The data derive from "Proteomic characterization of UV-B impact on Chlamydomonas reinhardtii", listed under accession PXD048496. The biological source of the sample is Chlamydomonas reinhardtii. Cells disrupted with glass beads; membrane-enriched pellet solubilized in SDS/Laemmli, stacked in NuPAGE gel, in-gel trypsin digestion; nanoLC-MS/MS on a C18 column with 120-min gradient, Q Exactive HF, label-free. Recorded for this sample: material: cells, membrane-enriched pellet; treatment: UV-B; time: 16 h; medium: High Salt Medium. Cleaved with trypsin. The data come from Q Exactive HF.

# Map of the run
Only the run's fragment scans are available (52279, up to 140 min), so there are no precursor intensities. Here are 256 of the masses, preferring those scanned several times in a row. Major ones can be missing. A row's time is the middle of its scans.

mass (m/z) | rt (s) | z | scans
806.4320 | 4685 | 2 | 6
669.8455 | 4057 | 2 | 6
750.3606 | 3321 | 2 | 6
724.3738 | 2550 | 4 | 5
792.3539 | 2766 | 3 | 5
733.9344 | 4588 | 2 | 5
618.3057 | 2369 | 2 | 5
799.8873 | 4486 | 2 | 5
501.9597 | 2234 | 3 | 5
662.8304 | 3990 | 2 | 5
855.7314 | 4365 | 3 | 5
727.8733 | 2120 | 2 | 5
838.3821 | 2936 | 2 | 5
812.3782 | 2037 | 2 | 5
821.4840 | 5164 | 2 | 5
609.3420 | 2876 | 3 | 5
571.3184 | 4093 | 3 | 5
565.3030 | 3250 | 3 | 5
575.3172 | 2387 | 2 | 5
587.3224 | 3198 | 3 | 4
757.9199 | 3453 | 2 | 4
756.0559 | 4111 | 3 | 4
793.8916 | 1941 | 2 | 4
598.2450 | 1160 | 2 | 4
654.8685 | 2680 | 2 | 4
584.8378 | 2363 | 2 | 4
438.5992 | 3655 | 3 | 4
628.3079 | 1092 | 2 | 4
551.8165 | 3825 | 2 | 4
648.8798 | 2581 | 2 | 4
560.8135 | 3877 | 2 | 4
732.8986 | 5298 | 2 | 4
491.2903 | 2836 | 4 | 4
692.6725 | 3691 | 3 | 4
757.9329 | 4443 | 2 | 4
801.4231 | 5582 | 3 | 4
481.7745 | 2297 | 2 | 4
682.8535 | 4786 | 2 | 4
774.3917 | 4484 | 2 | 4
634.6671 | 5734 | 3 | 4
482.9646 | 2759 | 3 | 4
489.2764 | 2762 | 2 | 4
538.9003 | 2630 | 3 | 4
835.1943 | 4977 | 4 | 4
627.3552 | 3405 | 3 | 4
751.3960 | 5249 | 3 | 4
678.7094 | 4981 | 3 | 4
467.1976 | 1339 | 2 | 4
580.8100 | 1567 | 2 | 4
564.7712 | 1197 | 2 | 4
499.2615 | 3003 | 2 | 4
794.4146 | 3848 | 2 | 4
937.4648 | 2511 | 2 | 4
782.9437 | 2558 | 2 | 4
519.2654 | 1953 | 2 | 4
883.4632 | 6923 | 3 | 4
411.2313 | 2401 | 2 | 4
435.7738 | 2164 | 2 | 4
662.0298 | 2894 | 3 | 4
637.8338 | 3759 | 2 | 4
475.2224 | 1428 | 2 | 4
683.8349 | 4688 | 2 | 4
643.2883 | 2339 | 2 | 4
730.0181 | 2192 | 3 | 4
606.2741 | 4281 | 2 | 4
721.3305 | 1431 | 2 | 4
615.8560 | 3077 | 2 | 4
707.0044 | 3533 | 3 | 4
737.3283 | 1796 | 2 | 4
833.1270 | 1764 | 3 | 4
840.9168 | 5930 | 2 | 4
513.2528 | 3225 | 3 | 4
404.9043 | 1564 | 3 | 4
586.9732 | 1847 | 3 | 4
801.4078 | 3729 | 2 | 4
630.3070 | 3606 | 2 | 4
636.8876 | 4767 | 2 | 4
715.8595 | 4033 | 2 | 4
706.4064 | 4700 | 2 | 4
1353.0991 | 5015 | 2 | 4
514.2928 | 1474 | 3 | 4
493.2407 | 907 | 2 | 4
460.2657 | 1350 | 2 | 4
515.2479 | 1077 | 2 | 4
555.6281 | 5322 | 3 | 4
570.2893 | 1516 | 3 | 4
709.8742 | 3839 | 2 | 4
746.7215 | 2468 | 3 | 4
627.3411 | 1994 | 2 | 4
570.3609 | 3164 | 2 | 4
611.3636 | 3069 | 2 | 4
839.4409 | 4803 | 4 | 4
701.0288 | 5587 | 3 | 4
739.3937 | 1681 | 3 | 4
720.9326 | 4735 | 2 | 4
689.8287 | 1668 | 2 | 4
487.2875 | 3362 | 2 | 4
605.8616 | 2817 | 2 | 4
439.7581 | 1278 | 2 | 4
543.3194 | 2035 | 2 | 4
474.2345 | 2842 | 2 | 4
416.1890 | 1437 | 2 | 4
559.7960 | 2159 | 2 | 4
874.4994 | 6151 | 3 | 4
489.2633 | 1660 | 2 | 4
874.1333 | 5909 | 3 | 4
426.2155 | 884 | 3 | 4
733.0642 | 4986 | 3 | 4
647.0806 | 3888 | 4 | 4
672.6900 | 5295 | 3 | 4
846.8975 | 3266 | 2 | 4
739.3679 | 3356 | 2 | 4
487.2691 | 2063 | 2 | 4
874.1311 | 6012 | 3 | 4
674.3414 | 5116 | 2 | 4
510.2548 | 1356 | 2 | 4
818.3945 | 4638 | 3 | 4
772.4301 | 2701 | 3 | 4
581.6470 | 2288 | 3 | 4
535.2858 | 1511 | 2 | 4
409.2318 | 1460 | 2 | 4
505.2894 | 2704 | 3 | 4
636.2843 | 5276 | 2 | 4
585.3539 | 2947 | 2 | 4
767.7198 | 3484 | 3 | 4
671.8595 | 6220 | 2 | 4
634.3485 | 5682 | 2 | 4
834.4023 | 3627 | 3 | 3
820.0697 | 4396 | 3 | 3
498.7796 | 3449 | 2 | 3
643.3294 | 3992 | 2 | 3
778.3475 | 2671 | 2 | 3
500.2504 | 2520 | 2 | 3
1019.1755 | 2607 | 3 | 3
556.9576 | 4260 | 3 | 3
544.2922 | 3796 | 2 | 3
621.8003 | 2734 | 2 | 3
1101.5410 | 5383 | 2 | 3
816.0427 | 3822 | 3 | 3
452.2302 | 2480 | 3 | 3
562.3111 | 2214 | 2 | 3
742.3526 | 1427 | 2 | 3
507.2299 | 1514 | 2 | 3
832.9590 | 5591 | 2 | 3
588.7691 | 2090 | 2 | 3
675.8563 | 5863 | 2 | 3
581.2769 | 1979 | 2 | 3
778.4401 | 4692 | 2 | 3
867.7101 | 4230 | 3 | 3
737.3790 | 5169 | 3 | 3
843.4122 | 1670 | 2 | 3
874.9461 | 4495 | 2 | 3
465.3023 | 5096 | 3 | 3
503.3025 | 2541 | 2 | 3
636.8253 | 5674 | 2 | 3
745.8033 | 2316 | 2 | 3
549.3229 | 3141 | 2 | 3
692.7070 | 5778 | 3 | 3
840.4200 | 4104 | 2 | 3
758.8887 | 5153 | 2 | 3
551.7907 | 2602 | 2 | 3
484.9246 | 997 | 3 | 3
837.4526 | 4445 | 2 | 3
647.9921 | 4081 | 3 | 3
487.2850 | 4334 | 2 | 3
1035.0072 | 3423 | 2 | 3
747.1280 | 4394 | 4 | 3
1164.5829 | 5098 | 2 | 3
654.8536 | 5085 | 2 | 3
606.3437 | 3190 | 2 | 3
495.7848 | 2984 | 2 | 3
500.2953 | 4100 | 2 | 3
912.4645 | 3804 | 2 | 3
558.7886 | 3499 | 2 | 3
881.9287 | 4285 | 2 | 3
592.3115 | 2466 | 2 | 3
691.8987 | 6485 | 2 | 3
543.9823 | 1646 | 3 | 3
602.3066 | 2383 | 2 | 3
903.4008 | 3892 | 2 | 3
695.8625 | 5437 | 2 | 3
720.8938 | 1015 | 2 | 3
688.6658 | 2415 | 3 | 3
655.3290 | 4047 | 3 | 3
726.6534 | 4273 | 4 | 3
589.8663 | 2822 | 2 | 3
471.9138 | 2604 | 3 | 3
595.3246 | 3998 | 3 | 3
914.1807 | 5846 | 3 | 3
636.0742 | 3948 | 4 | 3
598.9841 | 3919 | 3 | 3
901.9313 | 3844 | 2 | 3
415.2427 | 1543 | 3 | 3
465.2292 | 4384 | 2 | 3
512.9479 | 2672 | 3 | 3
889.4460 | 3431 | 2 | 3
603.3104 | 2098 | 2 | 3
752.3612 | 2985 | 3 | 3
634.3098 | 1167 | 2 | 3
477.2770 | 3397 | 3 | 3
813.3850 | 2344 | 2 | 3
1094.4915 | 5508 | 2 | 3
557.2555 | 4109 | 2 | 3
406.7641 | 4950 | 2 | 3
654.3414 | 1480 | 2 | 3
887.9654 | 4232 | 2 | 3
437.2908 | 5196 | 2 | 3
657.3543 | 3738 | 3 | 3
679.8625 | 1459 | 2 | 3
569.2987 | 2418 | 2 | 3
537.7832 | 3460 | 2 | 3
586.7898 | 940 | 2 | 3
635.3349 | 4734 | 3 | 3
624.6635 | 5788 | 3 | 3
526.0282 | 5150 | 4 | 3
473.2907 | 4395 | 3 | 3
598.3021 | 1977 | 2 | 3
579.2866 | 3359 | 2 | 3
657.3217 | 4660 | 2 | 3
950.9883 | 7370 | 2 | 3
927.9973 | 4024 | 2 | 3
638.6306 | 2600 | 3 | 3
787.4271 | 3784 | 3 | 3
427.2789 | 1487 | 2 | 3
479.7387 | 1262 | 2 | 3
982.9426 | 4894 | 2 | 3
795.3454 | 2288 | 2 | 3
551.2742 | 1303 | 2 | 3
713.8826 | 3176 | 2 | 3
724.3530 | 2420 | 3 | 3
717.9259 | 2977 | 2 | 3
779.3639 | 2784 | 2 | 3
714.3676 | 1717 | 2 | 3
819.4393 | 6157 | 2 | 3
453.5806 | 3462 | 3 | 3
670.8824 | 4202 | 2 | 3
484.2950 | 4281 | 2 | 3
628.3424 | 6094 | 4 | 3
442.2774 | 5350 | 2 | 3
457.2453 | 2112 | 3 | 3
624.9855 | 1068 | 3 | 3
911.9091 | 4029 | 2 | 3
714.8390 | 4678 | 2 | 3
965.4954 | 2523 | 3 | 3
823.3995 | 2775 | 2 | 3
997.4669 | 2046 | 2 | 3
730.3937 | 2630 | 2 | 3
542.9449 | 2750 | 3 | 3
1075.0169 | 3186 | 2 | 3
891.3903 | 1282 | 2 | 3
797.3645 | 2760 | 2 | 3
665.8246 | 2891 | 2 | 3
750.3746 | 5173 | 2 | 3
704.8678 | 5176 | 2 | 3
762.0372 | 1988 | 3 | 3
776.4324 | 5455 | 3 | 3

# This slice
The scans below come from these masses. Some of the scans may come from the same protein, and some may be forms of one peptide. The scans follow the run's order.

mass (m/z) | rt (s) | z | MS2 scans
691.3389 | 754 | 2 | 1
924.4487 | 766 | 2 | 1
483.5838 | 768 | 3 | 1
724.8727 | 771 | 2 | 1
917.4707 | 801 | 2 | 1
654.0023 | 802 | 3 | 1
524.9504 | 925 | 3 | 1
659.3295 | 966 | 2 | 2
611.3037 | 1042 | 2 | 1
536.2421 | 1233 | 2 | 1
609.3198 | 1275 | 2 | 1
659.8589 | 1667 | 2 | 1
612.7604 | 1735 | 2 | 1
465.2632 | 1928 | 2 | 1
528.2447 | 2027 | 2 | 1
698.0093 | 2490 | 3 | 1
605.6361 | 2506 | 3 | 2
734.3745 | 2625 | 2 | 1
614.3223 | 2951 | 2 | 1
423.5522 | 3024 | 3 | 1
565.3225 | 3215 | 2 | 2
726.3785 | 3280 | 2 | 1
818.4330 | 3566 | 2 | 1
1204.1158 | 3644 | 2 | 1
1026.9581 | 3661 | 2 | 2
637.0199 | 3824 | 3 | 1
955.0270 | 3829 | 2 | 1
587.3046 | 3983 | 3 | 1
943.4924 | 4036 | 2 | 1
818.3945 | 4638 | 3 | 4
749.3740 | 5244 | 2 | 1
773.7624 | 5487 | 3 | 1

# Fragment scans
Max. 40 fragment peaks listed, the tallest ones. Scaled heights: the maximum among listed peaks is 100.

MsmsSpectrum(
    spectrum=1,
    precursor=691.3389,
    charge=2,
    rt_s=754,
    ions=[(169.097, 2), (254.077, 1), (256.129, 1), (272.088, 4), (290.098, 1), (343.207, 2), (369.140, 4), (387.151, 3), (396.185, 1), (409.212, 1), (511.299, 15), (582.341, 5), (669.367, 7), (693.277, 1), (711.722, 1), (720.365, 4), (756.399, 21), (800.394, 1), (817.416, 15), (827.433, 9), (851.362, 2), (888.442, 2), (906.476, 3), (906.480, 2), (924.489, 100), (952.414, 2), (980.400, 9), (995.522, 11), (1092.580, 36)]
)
Assignment: [+27.9949]-SSSPAPASSAPAPAR
Assignment confidence: fairly confident, 85%
Source protein: Uncharacterized protein (CHLRE_10g436550v5, A0A2K3DA85)
Assigned peaks:
y(10): 924.489
y(12): 1092.580
y(8): 756.399
y(5): 511.299
y(11): 995.522
y(9): 827.433
y(7): 669.367
y(6): 582.341
b(3)-H2O: 272.088
b(4)-H2O: 369.140
b(4): 387.151
PA internal: 169.097
y(3): 343.207
y(10)-H2O: 906.480
SPA internal: 256.129
b(3): 290.098

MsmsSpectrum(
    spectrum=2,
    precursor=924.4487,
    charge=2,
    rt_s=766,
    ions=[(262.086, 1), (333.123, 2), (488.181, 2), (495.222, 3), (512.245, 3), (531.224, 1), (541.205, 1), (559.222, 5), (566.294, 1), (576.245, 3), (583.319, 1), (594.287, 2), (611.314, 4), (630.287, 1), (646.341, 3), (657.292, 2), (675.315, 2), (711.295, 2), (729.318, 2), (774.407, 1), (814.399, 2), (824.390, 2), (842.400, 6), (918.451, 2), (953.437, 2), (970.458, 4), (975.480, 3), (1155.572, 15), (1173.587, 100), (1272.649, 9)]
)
Assignment: SGVNM[+15.9949]AVPTGGSQSNIQGK
Assignment confidence: fairly confident, 90%
Source protein: Uncharacterized protein (CHLRE_02g077850v5, A0A2K3E0A7)
Assigned peaks:
y(12): 1173.587
y(12)-H2O: 1155.572
y(13): 1272.649
b(6)-NH3: 559.222
b(7)-CH4SO: 611.314
b(6): 576.245
b(6)-CH4SO: 512.245
y(10): 975.480
y(6): 646.341
b(7)-H2O: 657.292
NM[+15.9949]A internal: 333.123
b(5)-NH3: 488.181
b(7): 675.315
y(9): 918.451
y(7): 774.407
NM[+15.9949] internal: 262.086

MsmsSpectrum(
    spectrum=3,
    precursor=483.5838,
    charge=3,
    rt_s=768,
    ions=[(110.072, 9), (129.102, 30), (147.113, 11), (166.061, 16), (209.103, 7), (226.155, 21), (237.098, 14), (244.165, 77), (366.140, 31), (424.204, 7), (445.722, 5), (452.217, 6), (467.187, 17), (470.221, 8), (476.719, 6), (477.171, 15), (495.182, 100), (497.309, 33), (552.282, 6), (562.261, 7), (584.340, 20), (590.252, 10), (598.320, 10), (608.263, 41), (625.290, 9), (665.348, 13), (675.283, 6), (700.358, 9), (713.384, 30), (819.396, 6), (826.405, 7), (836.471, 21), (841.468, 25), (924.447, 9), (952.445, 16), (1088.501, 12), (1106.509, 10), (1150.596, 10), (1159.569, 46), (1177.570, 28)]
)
Assignment: [+27.9949]-HAEELKESPGVPK
Assignment confidence: fairly confident, 90%
Source protein: Biotin carboxylase (CHLRE_08g359350v5, A0A2K3DGE7)
Assigned peaks:
b(4): 495.182
y(2): 244.165
b(5): 608.263
y(5): 497.309
b(3): 366.140
y(7): 713.384
y(1)-H2O: 129.102
y(8): 841.468
y(2)-H2O: 226.155
y(6): 584.340
a(4): 467.187
b(8): 952.445
b(1): 166.061
b(4)-H2O: 477.171
b(2): 237.098
b(10)-H2O: 1088.501
y(1): 147.113
y(11)-NH3^2: 598.320
b(5)-H2O: 590.252
b(10): 1106.509
immonium H: 110.072
a(8): 924.447
b(7)-H2O^2: 424.204
a(2): 209.103
b(8)^2: 476.719

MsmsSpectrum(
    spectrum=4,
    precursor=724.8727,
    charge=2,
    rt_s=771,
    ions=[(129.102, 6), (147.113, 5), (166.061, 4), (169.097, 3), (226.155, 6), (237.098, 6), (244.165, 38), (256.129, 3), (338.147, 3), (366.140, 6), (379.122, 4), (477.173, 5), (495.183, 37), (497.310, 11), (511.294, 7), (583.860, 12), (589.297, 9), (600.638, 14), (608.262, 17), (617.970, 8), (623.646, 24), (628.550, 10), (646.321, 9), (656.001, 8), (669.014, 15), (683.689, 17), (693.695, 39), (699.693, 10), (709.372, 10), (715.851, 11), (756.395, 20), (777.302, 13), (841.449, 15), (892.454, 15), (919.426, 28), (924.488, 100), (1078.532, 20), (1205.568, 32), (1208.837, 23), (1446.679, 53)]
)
The same neutral mass as scan 3, in a different charge state and at about the same time. Shared peaks include that scan's b(1), b(2), b(3), b(4), b(5), y(1), y(2) and y(5).
Assignment: [+27.9949]-HAEELKESPGVPK
Assignment confidence: fairly confident, 90%
Source protein: Biotin carboxylase (CHLRE_08g359350v5, A0A2K3DGE7)
Assigned peaks:
y(2): 244.165
b(4): 495.183
b(11): 1205.568
b(5): 608.262
y(5): 497.310
y(2)-H2O: 226.155
y(1)-H2O: 129.102
b(2): 237.098
b(3): 366.140
b(4)-H2O: 477.173
y(1): 147.113
b(1): 166.061
a(3): 338.147

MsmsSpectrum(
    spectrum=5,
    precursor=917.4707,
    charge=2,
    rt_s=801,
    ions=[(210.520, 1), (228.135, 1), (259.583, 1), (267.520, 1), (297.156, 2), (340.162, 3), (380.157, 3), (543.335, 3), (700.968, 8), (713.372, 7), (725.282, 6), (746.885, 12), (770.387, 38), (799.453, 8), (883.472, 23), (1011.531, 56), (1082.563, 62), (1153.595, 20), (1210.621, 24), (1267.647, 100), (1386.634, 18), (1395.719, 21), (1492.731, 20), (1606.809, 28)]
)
Assignment: VQGGPGAGGAAGAIGGGQQAPR
Assignment confidence: confident, 99%
Source protein: ER membrane protein complex subunit 7 beta-sandwich domain-containing protein (CHLRE_07g340650v5, A8ITL8)
Assigned peaks:
y(15): 1267.647
y(12): 1082.563
y(11): 1011.531
y(8): 770.387
y(20): 1606.809
y(14): 1210.621
y(9): 883.472
y(17): 1395.719
y(13): 1153.595
y(18)^2: 746.885
y(7): 713.372
QGGP internal: 340.162
QAP internal: 297.156
b(2): 228.135

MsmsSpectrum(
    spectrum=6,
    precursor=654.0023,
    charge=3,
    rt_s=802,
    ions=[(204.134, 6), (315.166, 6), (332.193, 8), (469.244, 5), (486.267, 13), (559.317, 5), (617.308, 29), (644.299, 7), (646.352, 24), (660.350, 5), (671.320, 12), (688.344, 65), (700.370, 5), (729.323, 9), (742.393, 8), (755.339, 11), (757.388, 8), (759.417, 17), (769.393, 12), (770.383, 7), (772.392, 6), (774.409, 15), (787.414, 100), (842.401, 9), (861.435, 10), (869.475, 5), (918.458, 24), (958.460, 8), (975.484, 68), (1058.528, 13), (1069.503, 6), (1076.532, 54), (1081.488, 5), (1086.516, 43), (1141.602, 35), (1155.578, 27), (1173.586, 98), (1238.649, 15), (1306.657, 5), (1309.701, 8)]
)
Compared with scan 2, the neutral mass is about 112.10 Da heavier. Shared peaks include scan 2's y(6), y(7), y(9), y(10) and y(12). Shifted by that mass: that scan's b(6) to 688.344 (b(7) here), b(7) to 787.414 (b(8) here).
Assignment: KSGVNMAVPTGGSQSNIQGK
Assignment confidence: confident, 99%
Source protein: Uncharacterized protein (CHLRE_02g077850v5, A0A2K3E0A7)
Assigned peaks:
b(8): 787.414
y(12): 1173.586
y(10): 975.484
b(7): 688.344
y(11): 1076.532
b(6): 617.308
y(12)-H2O: 1155.578
y(6): 646.352
y(9): 918.458
a(8): 759.417
y(7): 774.409
b(5): 486.267
y(11)-H2O: 1058.528
b(7)-NH3: 671.320
y(8): 861.435
y(7)-NH3: 757.388
y(3): 332.193
y(10)-NH3: 958.460
b(8)-NH3: 770.383
y(2): 204.134
y(3)-NH3: 315.166
a(7): 660.350
y(5): 559.317
b(5)-NH3: 469.244

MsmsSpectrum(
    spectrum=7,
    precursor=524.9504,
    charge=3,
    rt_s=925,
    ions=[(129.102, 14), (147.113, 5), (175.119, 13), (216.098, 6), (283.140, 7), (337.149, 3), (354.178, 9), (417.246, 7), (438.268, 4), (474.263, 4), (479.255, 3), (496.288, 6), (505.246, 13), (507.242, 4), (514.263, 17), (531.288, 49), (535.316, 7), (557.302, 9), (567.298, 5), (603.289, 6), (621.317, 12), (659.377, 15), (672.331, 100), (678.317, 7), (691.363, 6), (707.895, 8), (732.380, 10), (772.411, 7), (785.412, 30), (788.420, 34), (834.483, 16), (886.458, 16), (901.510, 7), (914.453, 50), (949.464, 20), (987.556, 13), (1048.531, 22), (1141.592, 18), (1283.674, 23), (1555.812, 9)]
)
Assignment: SAIREDIEKNIER
Assignment confidence: confident, 99%
Source protein: Uncharacterized protein (CHLRE_06g269950v5, A8HW56)
Assigned peaks:
b(6): 672.331
b(8): 914.453
y(4): 531.288
y(6): 788.420
b(7): 785.412
y(10)-H2O: 1283.674
y(4)-NH3: 514.263
a(8): 886.458
y(5): 659.377
y(1): 175.119
b(5): 557.302
y(11)^2: 707.895
y(7): 901.510
y(3): 417.246

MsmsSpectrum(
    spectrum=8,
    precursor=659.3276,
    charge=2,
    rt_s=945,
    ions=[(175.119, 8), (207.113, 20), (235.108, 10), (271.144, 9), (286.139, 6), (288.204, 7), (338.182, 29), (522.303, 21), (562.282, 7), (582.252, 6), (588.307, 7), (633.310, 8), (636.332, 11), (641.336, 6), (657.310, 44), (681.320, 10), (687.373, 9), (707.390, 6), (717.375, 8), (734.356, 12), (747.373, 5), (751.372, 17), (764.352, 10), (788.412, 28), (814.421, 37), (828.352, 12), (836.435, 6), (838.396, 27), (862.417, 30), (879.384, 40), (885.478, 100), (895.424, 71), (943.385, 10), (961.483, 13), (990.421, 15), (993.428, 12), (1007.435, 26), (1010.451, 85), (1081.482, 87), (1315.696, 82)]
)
Assignment: GEVM[+15.9949]PTVGQDLR
Assignment confidence: confident, 99%
Source protein: aspartate--tRNA ligase (CHLRE_06g279150v5, A8J1X8)
Assigned peaks:
y(8): 885.478
y(7): 788.412
y(6): 687.373
y(1): 175.119
y(2): 288.204
y(5): 588.307
b(3): 286.139
Looks chimeric with: NMQDM[+15.9949]VEDYR, charge 2, m/z 658.77; its peaks: y(2) 338.182, y(4) 582.252, y(5) 681.320, y(6) 828.352, y(7) 943.385

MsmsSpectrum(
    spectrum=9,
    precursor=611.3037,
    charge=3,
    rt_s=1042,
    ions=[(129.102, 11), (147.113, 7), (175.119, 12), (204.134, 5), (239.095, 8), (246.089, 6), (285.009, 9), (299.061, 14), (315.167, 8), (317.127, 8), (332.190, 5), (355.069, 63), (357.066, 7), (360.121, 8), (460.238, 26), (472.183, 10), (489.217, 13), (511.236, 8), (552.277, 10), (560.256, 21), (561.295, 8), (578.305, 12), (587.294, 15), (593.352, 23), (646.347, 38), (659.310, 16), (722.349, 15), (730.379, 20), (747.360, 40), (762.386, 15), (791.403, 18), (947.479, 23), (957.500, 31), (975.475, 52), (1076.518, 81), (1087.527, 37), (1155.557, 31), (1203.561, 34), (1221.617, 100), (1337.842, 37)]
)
Relative to scan 2, this peptide measures about 15.99 Da lighter. Recurring here: that scan's y(6) and y(10). Shifted by that mass: scan 2's b(6) to 560.256, b(7) to 659.310.
Assignment: SGVNMAVPTGGSQSNIQGK
Assignment confidence: confident, 99%
Source protein: Uncharacterized protein (CHLRE_02g077850v5, A0A2K3E0A7)
Assigned peaks:
y(11): 1076.518
y(10): 975.475
y(6): 646.347
y(12)-H2O: 1155.557
b(6): 560.256
b(7): 659.310
y(12)^2: 587.294
b(5): 489.217
y(1)-H2O: 129.102
b(5)-NH3: 472.183
y(3)-NH3: 315.167
NMA internal: 317.127
y(1): 147.113
y(3): 332.190
y(2): 204.134

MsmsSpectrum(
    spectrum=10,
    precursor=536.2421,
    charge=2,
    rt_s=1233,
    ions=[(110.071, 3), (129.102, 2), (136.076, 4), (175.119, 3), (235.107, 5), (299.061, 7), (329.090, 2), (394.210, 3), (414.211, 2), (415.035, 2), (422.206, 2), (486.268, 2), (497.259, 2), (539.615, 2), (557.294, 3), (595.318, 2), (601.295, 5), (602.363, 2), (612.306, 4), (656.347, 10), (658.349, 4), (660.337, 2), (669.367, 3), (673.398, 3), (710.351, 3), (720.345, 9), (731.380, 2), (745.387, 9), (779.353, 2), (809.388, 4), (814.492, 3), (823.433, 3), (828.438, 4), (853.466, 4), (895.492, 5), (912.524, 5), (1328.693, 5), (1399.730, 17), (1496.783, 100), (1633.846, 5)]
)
Assignment: DFSTAIM[+15.9949]DR
Assignment confidence: fairly confident, 90%
Source protein: Uncharacterized protein (CHLRE_06g269950v5, A8HW56)
Assigned peaks:
y(7)-CH4SO: 745.387
a(2): 235.107
y(6)-CH4SO: 658.349
y(7): 809.388
y(1): 175.119
y(4)-CH4SO: 486.268

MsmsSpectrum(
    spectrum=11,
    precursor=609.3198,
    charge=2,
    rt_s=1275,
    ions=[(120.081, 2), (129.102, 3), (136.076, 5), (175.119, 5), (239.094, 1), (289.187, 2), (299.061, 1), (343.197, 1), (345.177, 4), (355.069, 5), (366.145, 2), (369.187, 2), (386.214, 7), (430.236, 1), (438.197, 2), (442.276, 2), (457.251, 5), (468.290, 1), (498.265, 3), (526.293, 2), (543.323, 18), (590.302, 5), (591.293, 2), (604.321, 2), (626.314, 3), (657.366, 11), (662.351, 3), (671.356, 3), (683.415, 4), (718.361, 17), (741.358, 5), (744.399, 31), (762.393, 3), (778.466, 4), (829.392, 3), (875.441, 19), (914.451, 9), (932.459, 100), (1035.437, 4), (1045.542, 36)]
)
Assignment: TALGMSNPSALR
Assignment confidence: confident, 99%
Source protein: Uncharacterized protein (CHLRE_06g269950v5, A8HW56)
Assigned peaks:
y(9): 932.459
y(10): 1045.542
y(7): 744.399
y(8): 875.441
y(5): 543.323
y(6): 657.366
y(9)-H2O: 914.451
y(1): 175.119
y(5)-NH3: 526.293
b(4): 343.197

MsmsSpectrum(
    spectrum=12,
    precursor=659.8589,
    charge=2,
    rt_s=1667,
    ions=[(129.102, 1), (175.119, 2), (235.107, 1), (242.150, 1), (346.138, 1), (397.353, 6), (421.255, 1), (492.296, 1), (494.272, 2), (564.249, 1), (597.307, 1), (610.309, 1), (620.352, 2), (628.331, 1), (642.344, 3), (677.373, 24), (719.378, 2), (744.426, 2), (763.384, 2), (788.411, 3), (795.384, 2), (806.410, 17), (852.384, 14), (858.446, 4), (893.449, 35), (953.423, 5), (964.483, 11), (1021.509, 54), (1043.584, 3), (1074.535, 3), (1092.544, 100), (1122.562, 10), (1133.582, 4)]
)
Assignment: LIAGASEGGAAVFR
Assignment confidence: confident, 99%
Source protein: aspartate--tRNA ligase (CHLRE_06g279150v5, A8J1X8)
Assigned peaks:
y(12): 1092.544
y(11): 1021.509
y(9): 893.449
y(7): 677.373
y(8): 806.410
y(10): 964.483
b(7): 642.344
y(12)-H2O: 1074.535
y(8)-H2O: 788.411
y(6): 620.352
y(1): 175.119
y(4): 492.296
y(3): 421.255
IAG internal: 242.150

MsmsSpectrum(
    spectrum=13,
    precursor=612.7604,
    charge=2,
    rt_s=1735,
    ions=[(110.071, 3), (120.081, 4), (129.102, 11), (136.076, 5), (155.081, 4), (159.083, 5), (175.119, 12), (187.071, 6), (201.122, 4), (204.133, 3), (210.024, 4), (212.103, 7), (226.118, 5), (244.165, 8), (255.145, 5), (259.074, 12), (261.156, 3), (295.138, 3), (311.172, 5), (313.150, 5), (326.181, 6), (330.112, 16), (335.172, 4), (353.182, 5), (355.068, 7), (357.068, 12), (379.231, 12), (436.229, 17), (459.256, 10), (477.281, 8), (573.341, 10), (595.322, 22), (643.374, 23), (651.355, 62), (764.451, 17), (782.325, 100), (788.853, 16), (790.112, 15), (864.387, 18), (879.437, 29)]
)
Assignment: [-17.0265]-QM[+15.9949]AIC[+57.0215]ADFNR
Assignment confidence: confident, 99%
Source protein: aspartate--tRNA ligase (CHLRE_06g279150v5, A8J1X8)
Assigned peaks:
y(6): 782.325
y(3): 436.229
b(3): 330.112
b(2): 259.074
y(1): 175.119
immonium F: 120.081

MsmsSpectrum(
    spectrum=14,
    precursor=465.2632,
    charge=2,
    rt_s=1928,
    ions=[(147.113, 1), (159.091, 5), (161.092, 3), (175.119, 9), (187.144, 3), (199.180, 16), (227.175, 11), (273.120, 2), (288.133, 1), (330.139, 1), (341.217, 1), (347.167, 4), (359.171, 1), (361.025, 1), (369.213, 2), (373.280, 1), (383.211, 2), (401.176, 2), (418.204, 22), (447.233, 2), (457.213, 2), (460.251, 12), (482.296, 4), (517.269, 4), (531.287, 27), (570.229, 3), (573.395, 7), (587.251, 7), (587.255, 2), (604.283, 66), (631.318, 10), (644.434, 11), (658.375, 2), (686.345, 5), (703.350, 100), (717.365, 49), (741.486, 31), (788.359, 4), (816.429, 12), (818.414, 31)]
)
Assignment: LIVWGADR
Assignment confidence: fairly confident, 95%
Source protein: Biotin carboxylase (CHLRE_08g359350v5, A0A2K3DGE7)
Assigned peaks:
y(6): 703.350
y(5): 604.283
y(4): 418.204
a(2): 199.180
y(7): 816.429
b(2): 227.175
y(1): 175.119
immonium W: 159.091
y(4)-NH3: 401.176
y(5)-NH3: 587.255
y(2)-NH3: 273.120

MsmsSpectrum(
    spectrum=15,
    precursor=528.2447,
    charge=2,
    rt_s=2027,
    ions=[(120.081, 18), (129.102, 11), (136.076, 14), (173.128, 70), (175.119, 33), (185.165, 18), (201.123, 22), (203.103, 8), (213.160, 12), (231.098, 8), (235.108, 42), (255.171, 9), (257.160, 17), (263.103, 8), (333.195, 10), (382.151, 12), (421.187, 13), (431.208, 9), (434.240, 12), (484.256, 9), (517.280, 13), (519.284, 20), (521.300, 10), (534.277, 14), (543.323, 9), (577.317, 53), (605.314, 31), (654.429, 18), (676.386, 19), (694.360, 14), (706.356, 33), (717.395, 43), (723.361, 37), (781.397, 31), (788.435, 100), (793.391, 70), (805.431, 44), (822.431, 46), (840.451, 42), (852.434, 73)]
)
Assignment: DFSTAIMDR
Assignment confidence: confident, 99%
Source protein: Uncharacterized protein (CHLRE_06g269950v5, A8HW56)
Assigned peaks:
y(7): 793.391
a(2): 235.108
y(6): 706.356
y(1): 175.119
y(5): 605.314
immonium F: 120.081
y(4): 534.277
y(3): 421.187
b(2): 263.103

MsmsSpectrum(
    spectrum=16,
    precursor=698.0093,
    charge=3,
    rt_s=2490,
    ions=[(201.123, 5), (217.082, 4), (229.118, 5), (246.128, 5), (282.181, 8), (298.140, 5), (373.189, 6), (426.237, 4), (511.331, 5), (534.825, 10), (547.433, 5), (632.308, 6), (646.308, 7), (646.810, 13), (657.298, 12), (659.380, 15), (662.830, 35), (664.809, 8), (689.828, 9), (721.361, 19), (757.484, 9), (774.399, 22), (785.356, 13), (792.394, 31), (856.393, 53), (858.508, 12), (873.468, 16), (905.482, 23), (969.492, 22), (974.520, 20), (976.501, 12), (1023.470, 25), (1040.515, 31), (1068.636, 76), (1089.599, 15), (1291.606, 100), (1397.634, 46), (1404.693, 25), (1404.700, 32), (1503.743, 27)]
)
Assignment: DTVC[+57.0215]IVLSDDTVDENKIR
Assignment confidence: fairly confident, 90%
Source protein: Uncharacterized protein (CHLRE_06g269950v5, A8HW56)
Assigned peaks:
y(11): 1291.606
y(12): 1404.700
y(13): 1503.743
y(6): 774.399
y(8): 974.520
y(7): 873.468
y(5): 659.380
y(11)^2: 646.308
VC[+57.0215]I internal: 373.189
b(3)-H2O: 298.140
b(2): 217.082
Looks chimeric with: GSPLALAQAYM[+15.9949]TR, charge 2, m/z 697.86; its peaks: y(5) 657.298, y(6) 785.356, y(7) 856.393, y(9) 1040.515

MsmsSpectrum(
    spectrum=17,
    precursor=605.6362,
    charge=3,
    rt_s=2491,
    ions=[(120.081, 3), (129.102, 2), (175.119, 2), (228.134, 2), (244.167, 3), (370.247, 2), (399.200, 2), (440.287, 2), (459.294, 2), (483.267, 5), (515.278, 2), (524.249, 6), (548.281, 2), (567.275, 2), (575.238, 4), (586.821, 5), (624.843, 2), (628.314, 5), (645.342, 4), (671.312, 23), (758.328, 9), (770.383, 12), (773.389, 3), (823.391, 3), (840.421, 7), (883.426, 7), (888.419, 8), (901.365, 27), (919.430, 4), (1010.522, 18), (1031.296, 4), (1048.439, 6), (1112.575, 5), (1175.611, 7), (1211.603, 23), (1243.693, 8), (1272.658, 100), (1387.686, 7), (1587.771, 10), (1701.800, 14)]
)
Assignment: INAEDPFQNFRPGPGR
Assignment confidence: fairly confident, 90%
Source protein: Biotin carboxylase (CHLRE_08g359350v5, A0A2K3DGE7)
Assigned peaks:
y(11): 1272.658
y(15): 1701.800
y(14): 1587.771
y(12): 1387.686
y(10): 1175.611
y(11)-NH3^2: 628.314
y(5): 483.267
immonium F: 120.081
y(1): 175.119
b(2): 228.134

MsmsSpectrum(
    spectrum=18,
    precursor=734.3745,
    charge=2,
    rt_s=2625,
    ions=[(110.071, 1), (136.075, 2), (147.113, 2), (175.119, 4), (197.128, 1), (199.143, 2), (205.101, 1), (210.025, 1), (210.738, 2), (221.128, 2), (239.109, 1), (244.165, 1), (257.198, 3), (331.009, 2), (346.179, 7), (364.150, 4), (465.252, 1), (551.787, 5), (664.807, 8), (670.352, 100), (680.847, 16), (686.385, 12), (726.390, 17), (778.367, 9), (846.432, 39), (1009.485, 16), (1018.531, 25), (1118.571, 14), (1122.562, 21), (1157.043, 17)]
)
Assignment: VVM[+15.9949]LYC[+57.0215]GLNNIR
Assignment confidence: confident, 99%
Source protein: aspartate--tRNA ligase (CHLRE_06g279150v5, A8J1X8)
Assigned peaks:
y(7): 846.432
y(9): 1122.562
y(8): 1009.485
y(6): 686.385
b(3): 346.179
y(1): 175.119
immonium Y: 136.075
b(2): 199.143

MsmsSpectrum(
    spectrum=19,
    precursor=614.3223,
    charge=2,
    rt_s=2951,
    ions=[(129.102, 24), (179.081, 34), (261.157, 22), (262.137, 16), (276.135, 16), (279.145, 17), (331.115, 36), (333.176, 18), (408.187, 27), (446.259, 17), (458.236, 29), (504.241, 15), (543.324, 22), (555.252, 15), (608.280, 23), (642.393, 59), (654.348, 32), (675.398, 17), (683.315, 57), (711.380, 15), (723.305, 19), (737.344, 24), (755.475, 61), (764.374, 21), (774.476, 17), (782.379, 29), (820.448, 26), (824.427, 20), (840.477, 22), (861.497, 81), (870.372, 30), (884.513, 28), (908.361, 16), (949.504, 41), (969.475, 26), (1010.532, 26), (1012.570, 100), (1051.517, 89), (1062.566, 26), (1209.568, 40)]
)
Assignment: [+27.9949]-HIEFQVLADK
Assignment confidence: fairly confident, 85%
Source protein: Biotin carboxylase (CHLRE_08g359350v5, A0A2K3DGE7)
Assigned peaks:
b(5): 683.315
y(8): 949.504
b(6): 782.379
b(3): 408.187
y(7): 820.448
y(9): 1062.566
y(1)-H2O: 129.102
b(6)-H2O: 764.374
y(3): 333.176
y(4): 446.259
b(2): 279.145
y(2): 262.137
b(4): 555.252
EFQV internal: 504.241

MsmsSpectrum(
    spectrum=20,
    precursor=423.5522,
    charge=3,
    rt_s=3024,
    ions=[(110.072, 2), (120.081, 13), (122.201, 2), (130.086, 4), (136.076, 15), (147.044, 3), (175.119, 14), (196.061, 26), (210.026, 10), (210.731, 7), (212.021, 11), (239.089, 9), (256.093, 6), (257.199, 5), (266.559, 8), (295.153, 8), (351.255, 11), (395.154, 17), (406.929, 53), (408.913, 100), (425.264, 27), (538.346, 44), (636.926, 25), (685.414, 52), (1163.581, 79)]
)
Assignment: YGTDFFILHR
Assignment confidence: fairly confident, 90%
Source protein: aspartate--tRNA ligase (CHLRE_06g279150v5, A8J1X8)
Assigned peaks:
y(5): 685.414
y(4): 538.346
y(3): 425.264
immonium Y: 136.076
y(1): 175.119
immonium F: 120.081
y(2)-NH3: 295.153
immonium H: 110.072

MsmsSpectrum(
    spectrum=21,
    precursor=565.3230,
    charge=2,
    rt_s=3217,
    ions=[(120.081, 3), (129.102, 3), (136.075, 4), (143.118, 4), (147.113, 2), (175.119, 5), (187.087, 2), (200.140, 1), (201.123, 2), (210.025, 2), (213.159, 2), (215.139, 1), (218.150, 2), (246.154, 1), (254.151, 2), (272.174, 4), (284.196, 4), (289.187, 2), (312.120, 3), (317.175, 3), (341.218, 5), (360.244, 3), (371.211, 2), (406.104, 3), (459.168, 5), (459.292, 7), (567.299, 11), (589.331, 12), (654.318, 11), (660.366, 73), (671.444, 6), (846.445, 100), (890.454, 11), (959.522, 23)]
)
Assignment: AVLWATELAR
Assignment confidence: confident, 99%
Source protein: Signal recognition particle subunit SRP68 (CHLRE_06g267100v5, A0A2K3DN40)
Assigned peaks:
y(7): 846.445
y(6): 660.366
y(8): 959.522
y(5): 589.331
y(1): 175.119
a(2): 143.118
b(3): 284.196
VL internal: 213.159
y(2): 246.154

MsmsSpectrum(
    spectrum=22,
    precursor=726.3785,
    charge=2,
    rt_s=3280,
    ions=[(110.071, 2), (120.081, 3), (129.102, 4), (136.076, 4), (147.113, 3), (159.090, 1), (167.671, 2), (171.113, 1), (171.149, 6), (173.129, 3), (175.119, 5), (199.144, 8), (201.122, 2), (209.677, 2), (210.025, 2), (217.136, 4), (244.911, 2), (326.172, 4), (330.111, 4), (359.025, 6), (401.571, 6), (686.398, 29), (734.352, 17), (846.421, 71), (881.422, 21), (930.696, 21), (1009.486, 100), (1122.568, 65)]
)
Compared with scan 18, the neutral mass is about 15.99 Da lighter. The peaks in common include scan 18's b(2), y(1), y(6), y(7), y(8) and y(9).
Assignment: VVMLYC[+57.0215]GLNNIR
Assignment confidence: confident, 99%
Source protein: aspartate--tRNA ligase (CHLRE_06g279150v5, A8J1X8)
Assigned peaks:
y(8): 1009.486
y(7): 846.421
y(9): 1122.568
y(6): 686.398
b(2): 199.144
a(2): 171.149
y(1): 175.119
immonium Y: 136.076
GL internal: 171.113

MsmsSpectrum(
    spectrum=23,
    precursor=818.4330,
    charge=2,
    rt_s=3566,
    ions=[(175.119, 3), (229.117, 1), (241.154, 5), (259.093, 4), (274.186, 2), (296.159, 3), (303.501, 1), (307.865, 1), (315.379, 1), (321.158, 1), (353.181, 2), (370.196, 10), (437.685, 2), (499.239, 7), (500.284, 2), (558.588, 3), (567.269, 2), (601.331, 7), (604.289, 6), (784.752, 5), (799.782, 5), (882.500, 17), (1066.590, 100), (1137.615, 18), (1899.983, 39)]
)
Assignment: [+27.9949]-LVEEAPSPALTPEVR
Assignment confidence: fairly confident, 85%
Source protein: Biotin carboxylase (CHLRE_08g359350v5, A0A2K3DGE7)
Assigned peaks:
y(10): 1066.590
y(11): 1137.615
y(8): 882.500
b(3): 370.196
b(4): 499.239
y(5): 601.331
b(2): 241.154
EE internal: 259.093
y(1): 175.119
y(2): 274.186
y(4): 500.284
APSP internal: 353.181
VE internal: 229.117

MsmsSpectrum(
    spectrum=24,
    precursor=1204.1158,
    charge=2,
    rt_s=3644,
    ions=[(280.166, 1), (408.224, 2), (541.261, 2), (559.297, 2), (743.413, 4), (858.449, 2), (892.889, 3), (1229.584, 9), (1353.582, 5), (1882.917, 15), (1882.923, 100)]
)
Assignment: AGVPTVPGSEGLIQGDADAIANAQR
Assignment confidence: tentative, 60%
Source protein: Biotin carboxylase (CHLRE_08g359350v5, A0A2K3DGE7), if the peptide is right
Assigned peaks:
y(19): 1882.923
y(12): 1229.584
y(7): 743.413
y(8): 858.449
PGSEGL internal: 541.261
y(5): 559.297
b(5)-H2O: 408.224

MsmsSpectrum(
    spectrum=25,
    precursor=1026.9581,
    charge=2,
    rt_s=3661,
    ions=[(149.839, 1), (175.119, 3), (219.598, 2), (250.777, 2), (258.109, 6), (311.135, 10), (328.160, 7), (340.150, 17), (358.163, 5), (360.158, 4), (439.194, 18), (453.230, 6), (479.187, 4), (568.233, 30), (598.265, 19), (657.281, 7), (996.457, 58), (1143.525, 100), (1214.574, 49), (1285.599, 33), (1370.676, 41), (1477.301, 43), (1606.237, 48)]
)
Assignment: [-17.0265]-QAQQEAEAAFGNGAVYMER
Assignment confidence: confident, 99%
Source protein: Biotin carboxylase (CHLRE_08g359350v5, A0A2K3DGE7)
Assigned peaks:
y(10): 1143.525
y(9): 996.457
y(11): 1214.574
y(12): 1285.599
b(5): 568.233
y(4): 598.265
b(4): 439.194
b(3): 311.135
AQQ internal: 328.160
QE internal: 258.109
y(1): 175.119

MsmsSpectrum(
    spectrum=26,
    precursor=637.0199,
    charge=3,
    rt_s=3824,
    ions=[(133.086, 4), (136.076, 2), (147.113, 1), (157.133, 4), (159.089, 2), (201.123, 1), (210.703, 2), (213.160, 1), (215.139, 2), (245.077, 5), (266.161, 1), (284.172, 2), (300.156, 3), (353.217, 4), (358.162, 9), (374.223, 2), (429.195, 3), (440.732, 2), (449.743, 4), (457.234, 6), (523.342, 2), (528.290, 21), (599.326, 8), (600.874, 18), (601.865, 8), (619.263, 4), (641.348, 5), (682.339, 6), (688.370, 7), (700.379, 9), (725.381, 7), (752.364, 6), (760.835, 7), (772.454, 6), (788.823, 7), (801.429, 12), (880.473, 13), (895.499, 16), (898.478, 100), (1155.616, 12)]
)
Assignment: ALDELVITGVPTTAPFHK
Assignment confidence: confident, 99%
Source protein: Biotin carboxylase (CHLRE_08g359350v5, A0A2K3DGE7)
Assigned peaks:
y(8): 898.478
y(4): 528.290
y(8)-H2O: 880.473
y(7): 801.429
y(11): 1155.616
LDE internal: 358.162
y(6): 700.379
y(5): 599.326
DE internal: 245.077
b(6): 641.348
y(8)^2: 449.743
a(2): 157.133
b(4): 429.195
b(3): 300.156
y(8)-H2O^2: 440.732
y(2): 284.172
IT internal: 215.139
LV internal: 213.160
y(2)-H2O: 266.161
y(1): 147.113

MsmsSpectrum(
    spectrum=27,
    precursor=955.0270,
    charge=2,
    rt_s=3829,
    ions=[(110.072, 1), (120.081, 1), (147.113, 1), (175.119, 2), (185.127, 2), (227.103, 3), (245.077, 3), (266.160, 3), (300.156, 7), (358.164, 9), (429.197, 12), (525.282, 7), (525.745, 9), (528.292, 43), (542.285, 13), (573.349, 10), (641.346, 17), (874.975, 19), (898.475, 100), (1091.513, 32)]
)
Same neutral mass as scan 26, in a different charge state and at about the same time. Recurring here: that scan's b(3), b(4), b(6), y(1), y(4) and y(8).
Assignment: ALDELVITGVPTTAPFHK
Assignment confidence: fairly confident, 90%
Source protein: Biotin carboxylase (CHLRE_08g359350v5, A0A2K3DGE7)
Assigned peaks:
y(8): 898.475
y(4): 528.292
b(6): 641.346
b(5): 542.285
b(4): 429.197
b(3): 300.156
y(2)-H2O: 266.160
DE internal: 245.077
b(2): 185.127
y(1): 147.113
immonium H: 110.072
immonium F: 120.081

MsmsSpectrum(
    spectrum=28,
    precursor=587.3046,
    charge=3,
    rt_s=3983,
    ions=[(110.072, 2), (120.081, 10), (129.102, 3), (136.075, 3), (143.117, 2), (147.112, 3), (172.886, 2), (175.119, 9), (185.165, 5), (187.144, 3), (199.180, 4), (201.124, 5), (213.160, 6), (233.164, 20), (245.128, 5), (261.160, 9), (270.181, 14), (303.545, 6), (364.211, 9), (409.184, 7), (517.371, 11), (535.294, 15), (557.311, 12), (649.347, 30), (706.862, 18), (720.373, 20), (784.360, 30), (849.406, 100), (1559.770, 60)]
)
Assignment: SIFDIDNIDIGPERR
Assignment confidence: confident, 99%
Source protein: Betaine lipid synthase (BTA1, Q6DN05)
Assigned peaks:
y(13): 1559.770
y(11)^2: 649.347
y(12)^2: 706.862
y(9)^2: 535.294
y(4): 557.311
immonium F: 120.081
y(1): 175.119
y(6)^2: 364.211
b(2): 201.124

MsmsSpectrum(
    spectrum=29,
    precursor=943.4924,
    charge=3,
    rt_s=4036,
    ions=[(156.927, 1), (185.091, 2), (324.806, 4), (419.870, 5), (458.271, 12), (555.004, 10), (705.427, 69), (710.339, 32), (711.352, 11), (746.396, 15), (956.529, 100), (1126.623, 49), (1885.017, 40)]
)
Assignment: AQAEAPAAPAADTPGGAALAVAPLGPQFAAR
Assignment confidence: tentative, 60%
Source protein: Paladin (CHLRE_01g054800v5, A0A2K3E8A8), if the peptide is right
Assigned peaks:
y(9): 956.529
y(11): 1126.623
b(8): 710.339
y(7): 746.396

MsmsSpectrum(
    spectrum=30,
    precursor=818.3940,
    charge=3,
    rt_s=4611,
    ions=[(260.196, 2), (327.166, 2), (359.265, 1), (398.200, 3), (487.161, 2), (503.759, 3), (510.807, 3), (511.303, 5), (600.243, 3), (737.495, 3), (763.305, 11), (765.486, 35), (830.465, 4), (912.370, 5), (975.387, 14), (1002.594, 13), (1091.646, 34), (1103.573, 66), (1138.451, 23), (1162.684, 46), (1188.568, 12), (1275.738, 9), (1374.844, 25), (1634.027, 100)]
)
Assignment: M[+15.9949]DSHLYPDYLVPPNYDSLLGK
Assignment confidence: fairly confident, 90%
Source protein: Biotin carboxylase (CHLRE_08g359350v5, A0A2K3DGE7)
Assigned peaks:
y(10): 1103.573
b(9): 1138.451
b(8): 975.387
b(6): 763.305
b(5): 600.243
y(9)^2: 503.759
b(4): 487.161

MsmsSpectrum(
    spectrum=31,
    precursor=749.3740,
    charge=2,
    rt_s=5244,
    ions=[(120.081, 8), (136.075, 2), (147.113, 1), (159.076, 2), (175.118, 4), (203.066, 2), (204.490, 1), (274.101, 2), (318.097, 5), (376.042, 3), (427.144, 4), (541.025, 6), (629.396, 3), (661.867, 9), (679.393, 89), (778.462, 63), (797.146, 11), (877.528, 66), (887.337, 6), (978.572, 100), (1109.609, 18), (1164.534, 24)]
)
Assignment: ASDDMTVVPLFFR
Assignment confidence: confident, 99%
Source protein: Uncharacterized protein (CHLRE_02g077850v5, A0A2K3E0A7)
Assigned peaks:
y(8): 978.572
y(5): 679.393
y(7): 877.528
y(6): 778.462
y(9): 1109.609
immonium F: 120.081
y(1): 175.118
b(3): 274.101
b(2): 159.076
SD internal: 203.066

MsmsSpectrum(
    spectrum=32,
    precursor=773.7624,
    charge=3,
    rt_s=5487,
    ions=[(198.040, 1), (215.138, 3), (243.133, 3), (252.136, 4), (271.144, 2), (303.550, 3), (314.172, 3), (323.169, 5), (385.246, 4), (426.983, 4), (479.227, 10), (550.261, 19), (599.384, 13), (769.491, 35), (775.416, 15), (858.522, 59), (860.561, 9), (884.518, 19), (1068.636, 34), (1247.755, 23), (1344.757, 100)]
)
Assignment: ELAVIASQYPFEIPTFKPLR
Assignment confidence: tentative, 60%
Source protein: aspartate--tRNA ligase (CHLRE_06g279150v5, A8J1X8), if the peptide is right
Assigned peaks:
y(11): 1344.757
y(7): 858.522
b(3): 314.172
a(2): 215.138
b(2): 243.133

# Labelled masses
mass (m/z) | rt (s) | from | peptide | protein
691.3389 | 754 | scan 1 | [+27.9949]-SSSPAPASSAPAPAR | Uncharacterized protein (A0A2K3DA85)
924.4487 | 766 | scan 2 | SGVNM[+15.9949]AVPTGGSQSNIQGK | Uncharacterized protein (A0A2K3E0A7)
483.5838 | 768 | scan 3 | [+27.9949]-HAEELKESPGVPK | Biotin carboxylase (A0A2K3DGE7)
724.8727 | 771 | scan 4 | [+27.9949]-HAEELKESPGVPK | Biotin carboxylase (A0A2K3DGE7)
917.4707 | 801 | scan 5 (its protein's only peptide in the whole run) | VQGGPGAGGAAGAIGGGQQAPR | ER membrane protein complex subunit 7 beta-sandwich domain-containing protein (A8ITL8) (rests on one peptide)
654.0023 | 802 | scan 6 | KSGVNMAVPTGGSQSNIQGK | Uncharacterized protein (A0A2K3E0A7)
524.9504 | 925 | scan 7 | SAIREDIEKNIER | Uncharacterized protein (A8HW56)
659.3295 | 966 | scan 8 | GEVM[+15.9949]PTVGQDLR | aspartate--tRNA ligase (A8J1X8)
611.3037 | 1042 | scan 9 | SGVNMAVPTGGSQSNIQGK | Uncharacterized protein (A0A2K3E0A7)
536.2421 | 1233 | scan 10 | DFSTAIM[+15.9949]DR | Uncharacterized protein (A8HW56)
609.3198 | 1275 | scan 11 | TALGMSNPSALR | Uncharacterized protein (A8HW56)
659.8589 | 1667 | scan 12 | LIAGASEGGAAVFR | aspartate--tRNA ligase (A8J1X8)
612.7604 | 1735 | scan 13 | [-17.0265]-QM[+15.9949]AIC[+57.0215]ADFNR | aspartate--tRNA ligase (A8J1X8)
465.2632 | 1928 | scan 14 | LIVWGADR | Biotin carboxylase (A0A2K3DGE7)
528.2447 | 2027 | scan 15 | DFSTAIMDR | Uncharacterized protein (A8HW56)
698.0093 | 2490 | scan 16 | DTVC[+57.0215]IVLSDDTVDENKIR | Uncharacterized protein (A8HW56)
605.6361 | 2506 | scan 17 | INAEDPFQNFRPGPGR | Biotin carboxylase (A0A2K3DGE7)
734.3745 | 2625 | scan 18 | VVM[+15.9949]LYC[+57.0215]GLNNIR | aspartate--tRNA ligase (A8J1X8)
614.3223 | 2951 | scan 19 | [+27.9949]-HIEFQVLADK | Biotin carboxylase (A0A2K3DGE7)
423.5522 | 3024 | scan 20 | YGTDFFILHR | aspartate--tRNA ligase (A8J1X8)
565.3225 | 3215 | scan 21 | AVLWATELAR | Signal recognition particle subunit SRP68 (A0A2K3DN40)
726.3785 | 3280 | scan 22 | VVMLYC[+57.0215]GLNNIR | aspartate--tRNA ligase (A8J1X8)
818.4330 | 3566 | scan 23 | [+27.9949]-LVEEAPSPALTPEVR | Biotin carboxylase (A0A2K3DGE7)
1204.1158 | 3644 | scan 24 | AGVPTVPGSEGLIQGDADAIANAQR (uncertain) | Biotin carboxylase (A0A2K3DGE7), if the peptide is right
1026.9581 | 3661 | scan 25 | [-17.0265]-QAQQEAEAAFGNGAVYMER | Biotin carboxylase (A0A2K3DGE7)
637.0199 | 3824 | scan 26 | ALDELVITGVPTTAPFHK | Biotin carboxylase (A0A2K3DGE7)
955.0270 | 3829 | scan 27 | ALDELVITGVPTTAPFHK | Biotin carboxylase (A0A2K3DGE7)
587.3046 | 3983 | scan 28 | SIFDIDNIDIGPERR | BTA1
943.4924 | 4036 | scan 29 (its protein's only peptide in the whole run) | AQAEAPAAPAADTPGGAALAVAPLGPQFAAR (uncertain) | Paladin (A0A2K3E8A8), if the peptide is right (rests on one peptide)
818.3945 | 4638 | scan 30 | M[+15.9949]DSHLYPDYLVPPNYDSLLGK | Biotin carboxylase (A0A2K3DGE7)
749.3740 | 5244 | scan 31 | ASDDMTVVPLFFR | Uncharacterized protein (A0A2K3E0A7)
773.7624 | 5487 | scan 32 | ELAVIASQYPFEIPTFKPLR (uncertain) | aspartate--tRNA ligase (A8J1X8), if the peptide is right

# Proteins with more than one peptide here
- Scans 2, 6, 9 and 31: 3 peptides of Uncharacterized protein (CHLRE_02g077850v5, A0A2K3E0A7). These scans cover residues 634-646 and 711-730 of its 783 residues.
- Scans 3, 4, 14, 17, 19, 23, 25, 26, 27 and 30: 8 peptides of Biotin carboxylase (CHLRE_08g359350v5, A0A2K3DGE7). These scans cover residues 225-243, 250-259, 280-294, 380-395, 409-437, 447-464 and 485-497 of its 515 residues. Scan 24 may belong here too.
- Scans 7, 10, 11, 15 and 16: 4 peptides of Uncharacterized protein (CHLRE_06g269950v5, A8HW56). These scans cover residues 19-27, 74-91, 461-472 and 704-716 of its 817 residues.
- Scans 8, 12, 13, 18, 20 and 22: 5 peptides of aspartate--tRNA ligase (CHLRE_06g279150v5, A8J1X8). These scans cover residues 213-224, 268-281, 300-309, 428-437 and 520-531 of its 545 residues. Scan 32 may belong here too.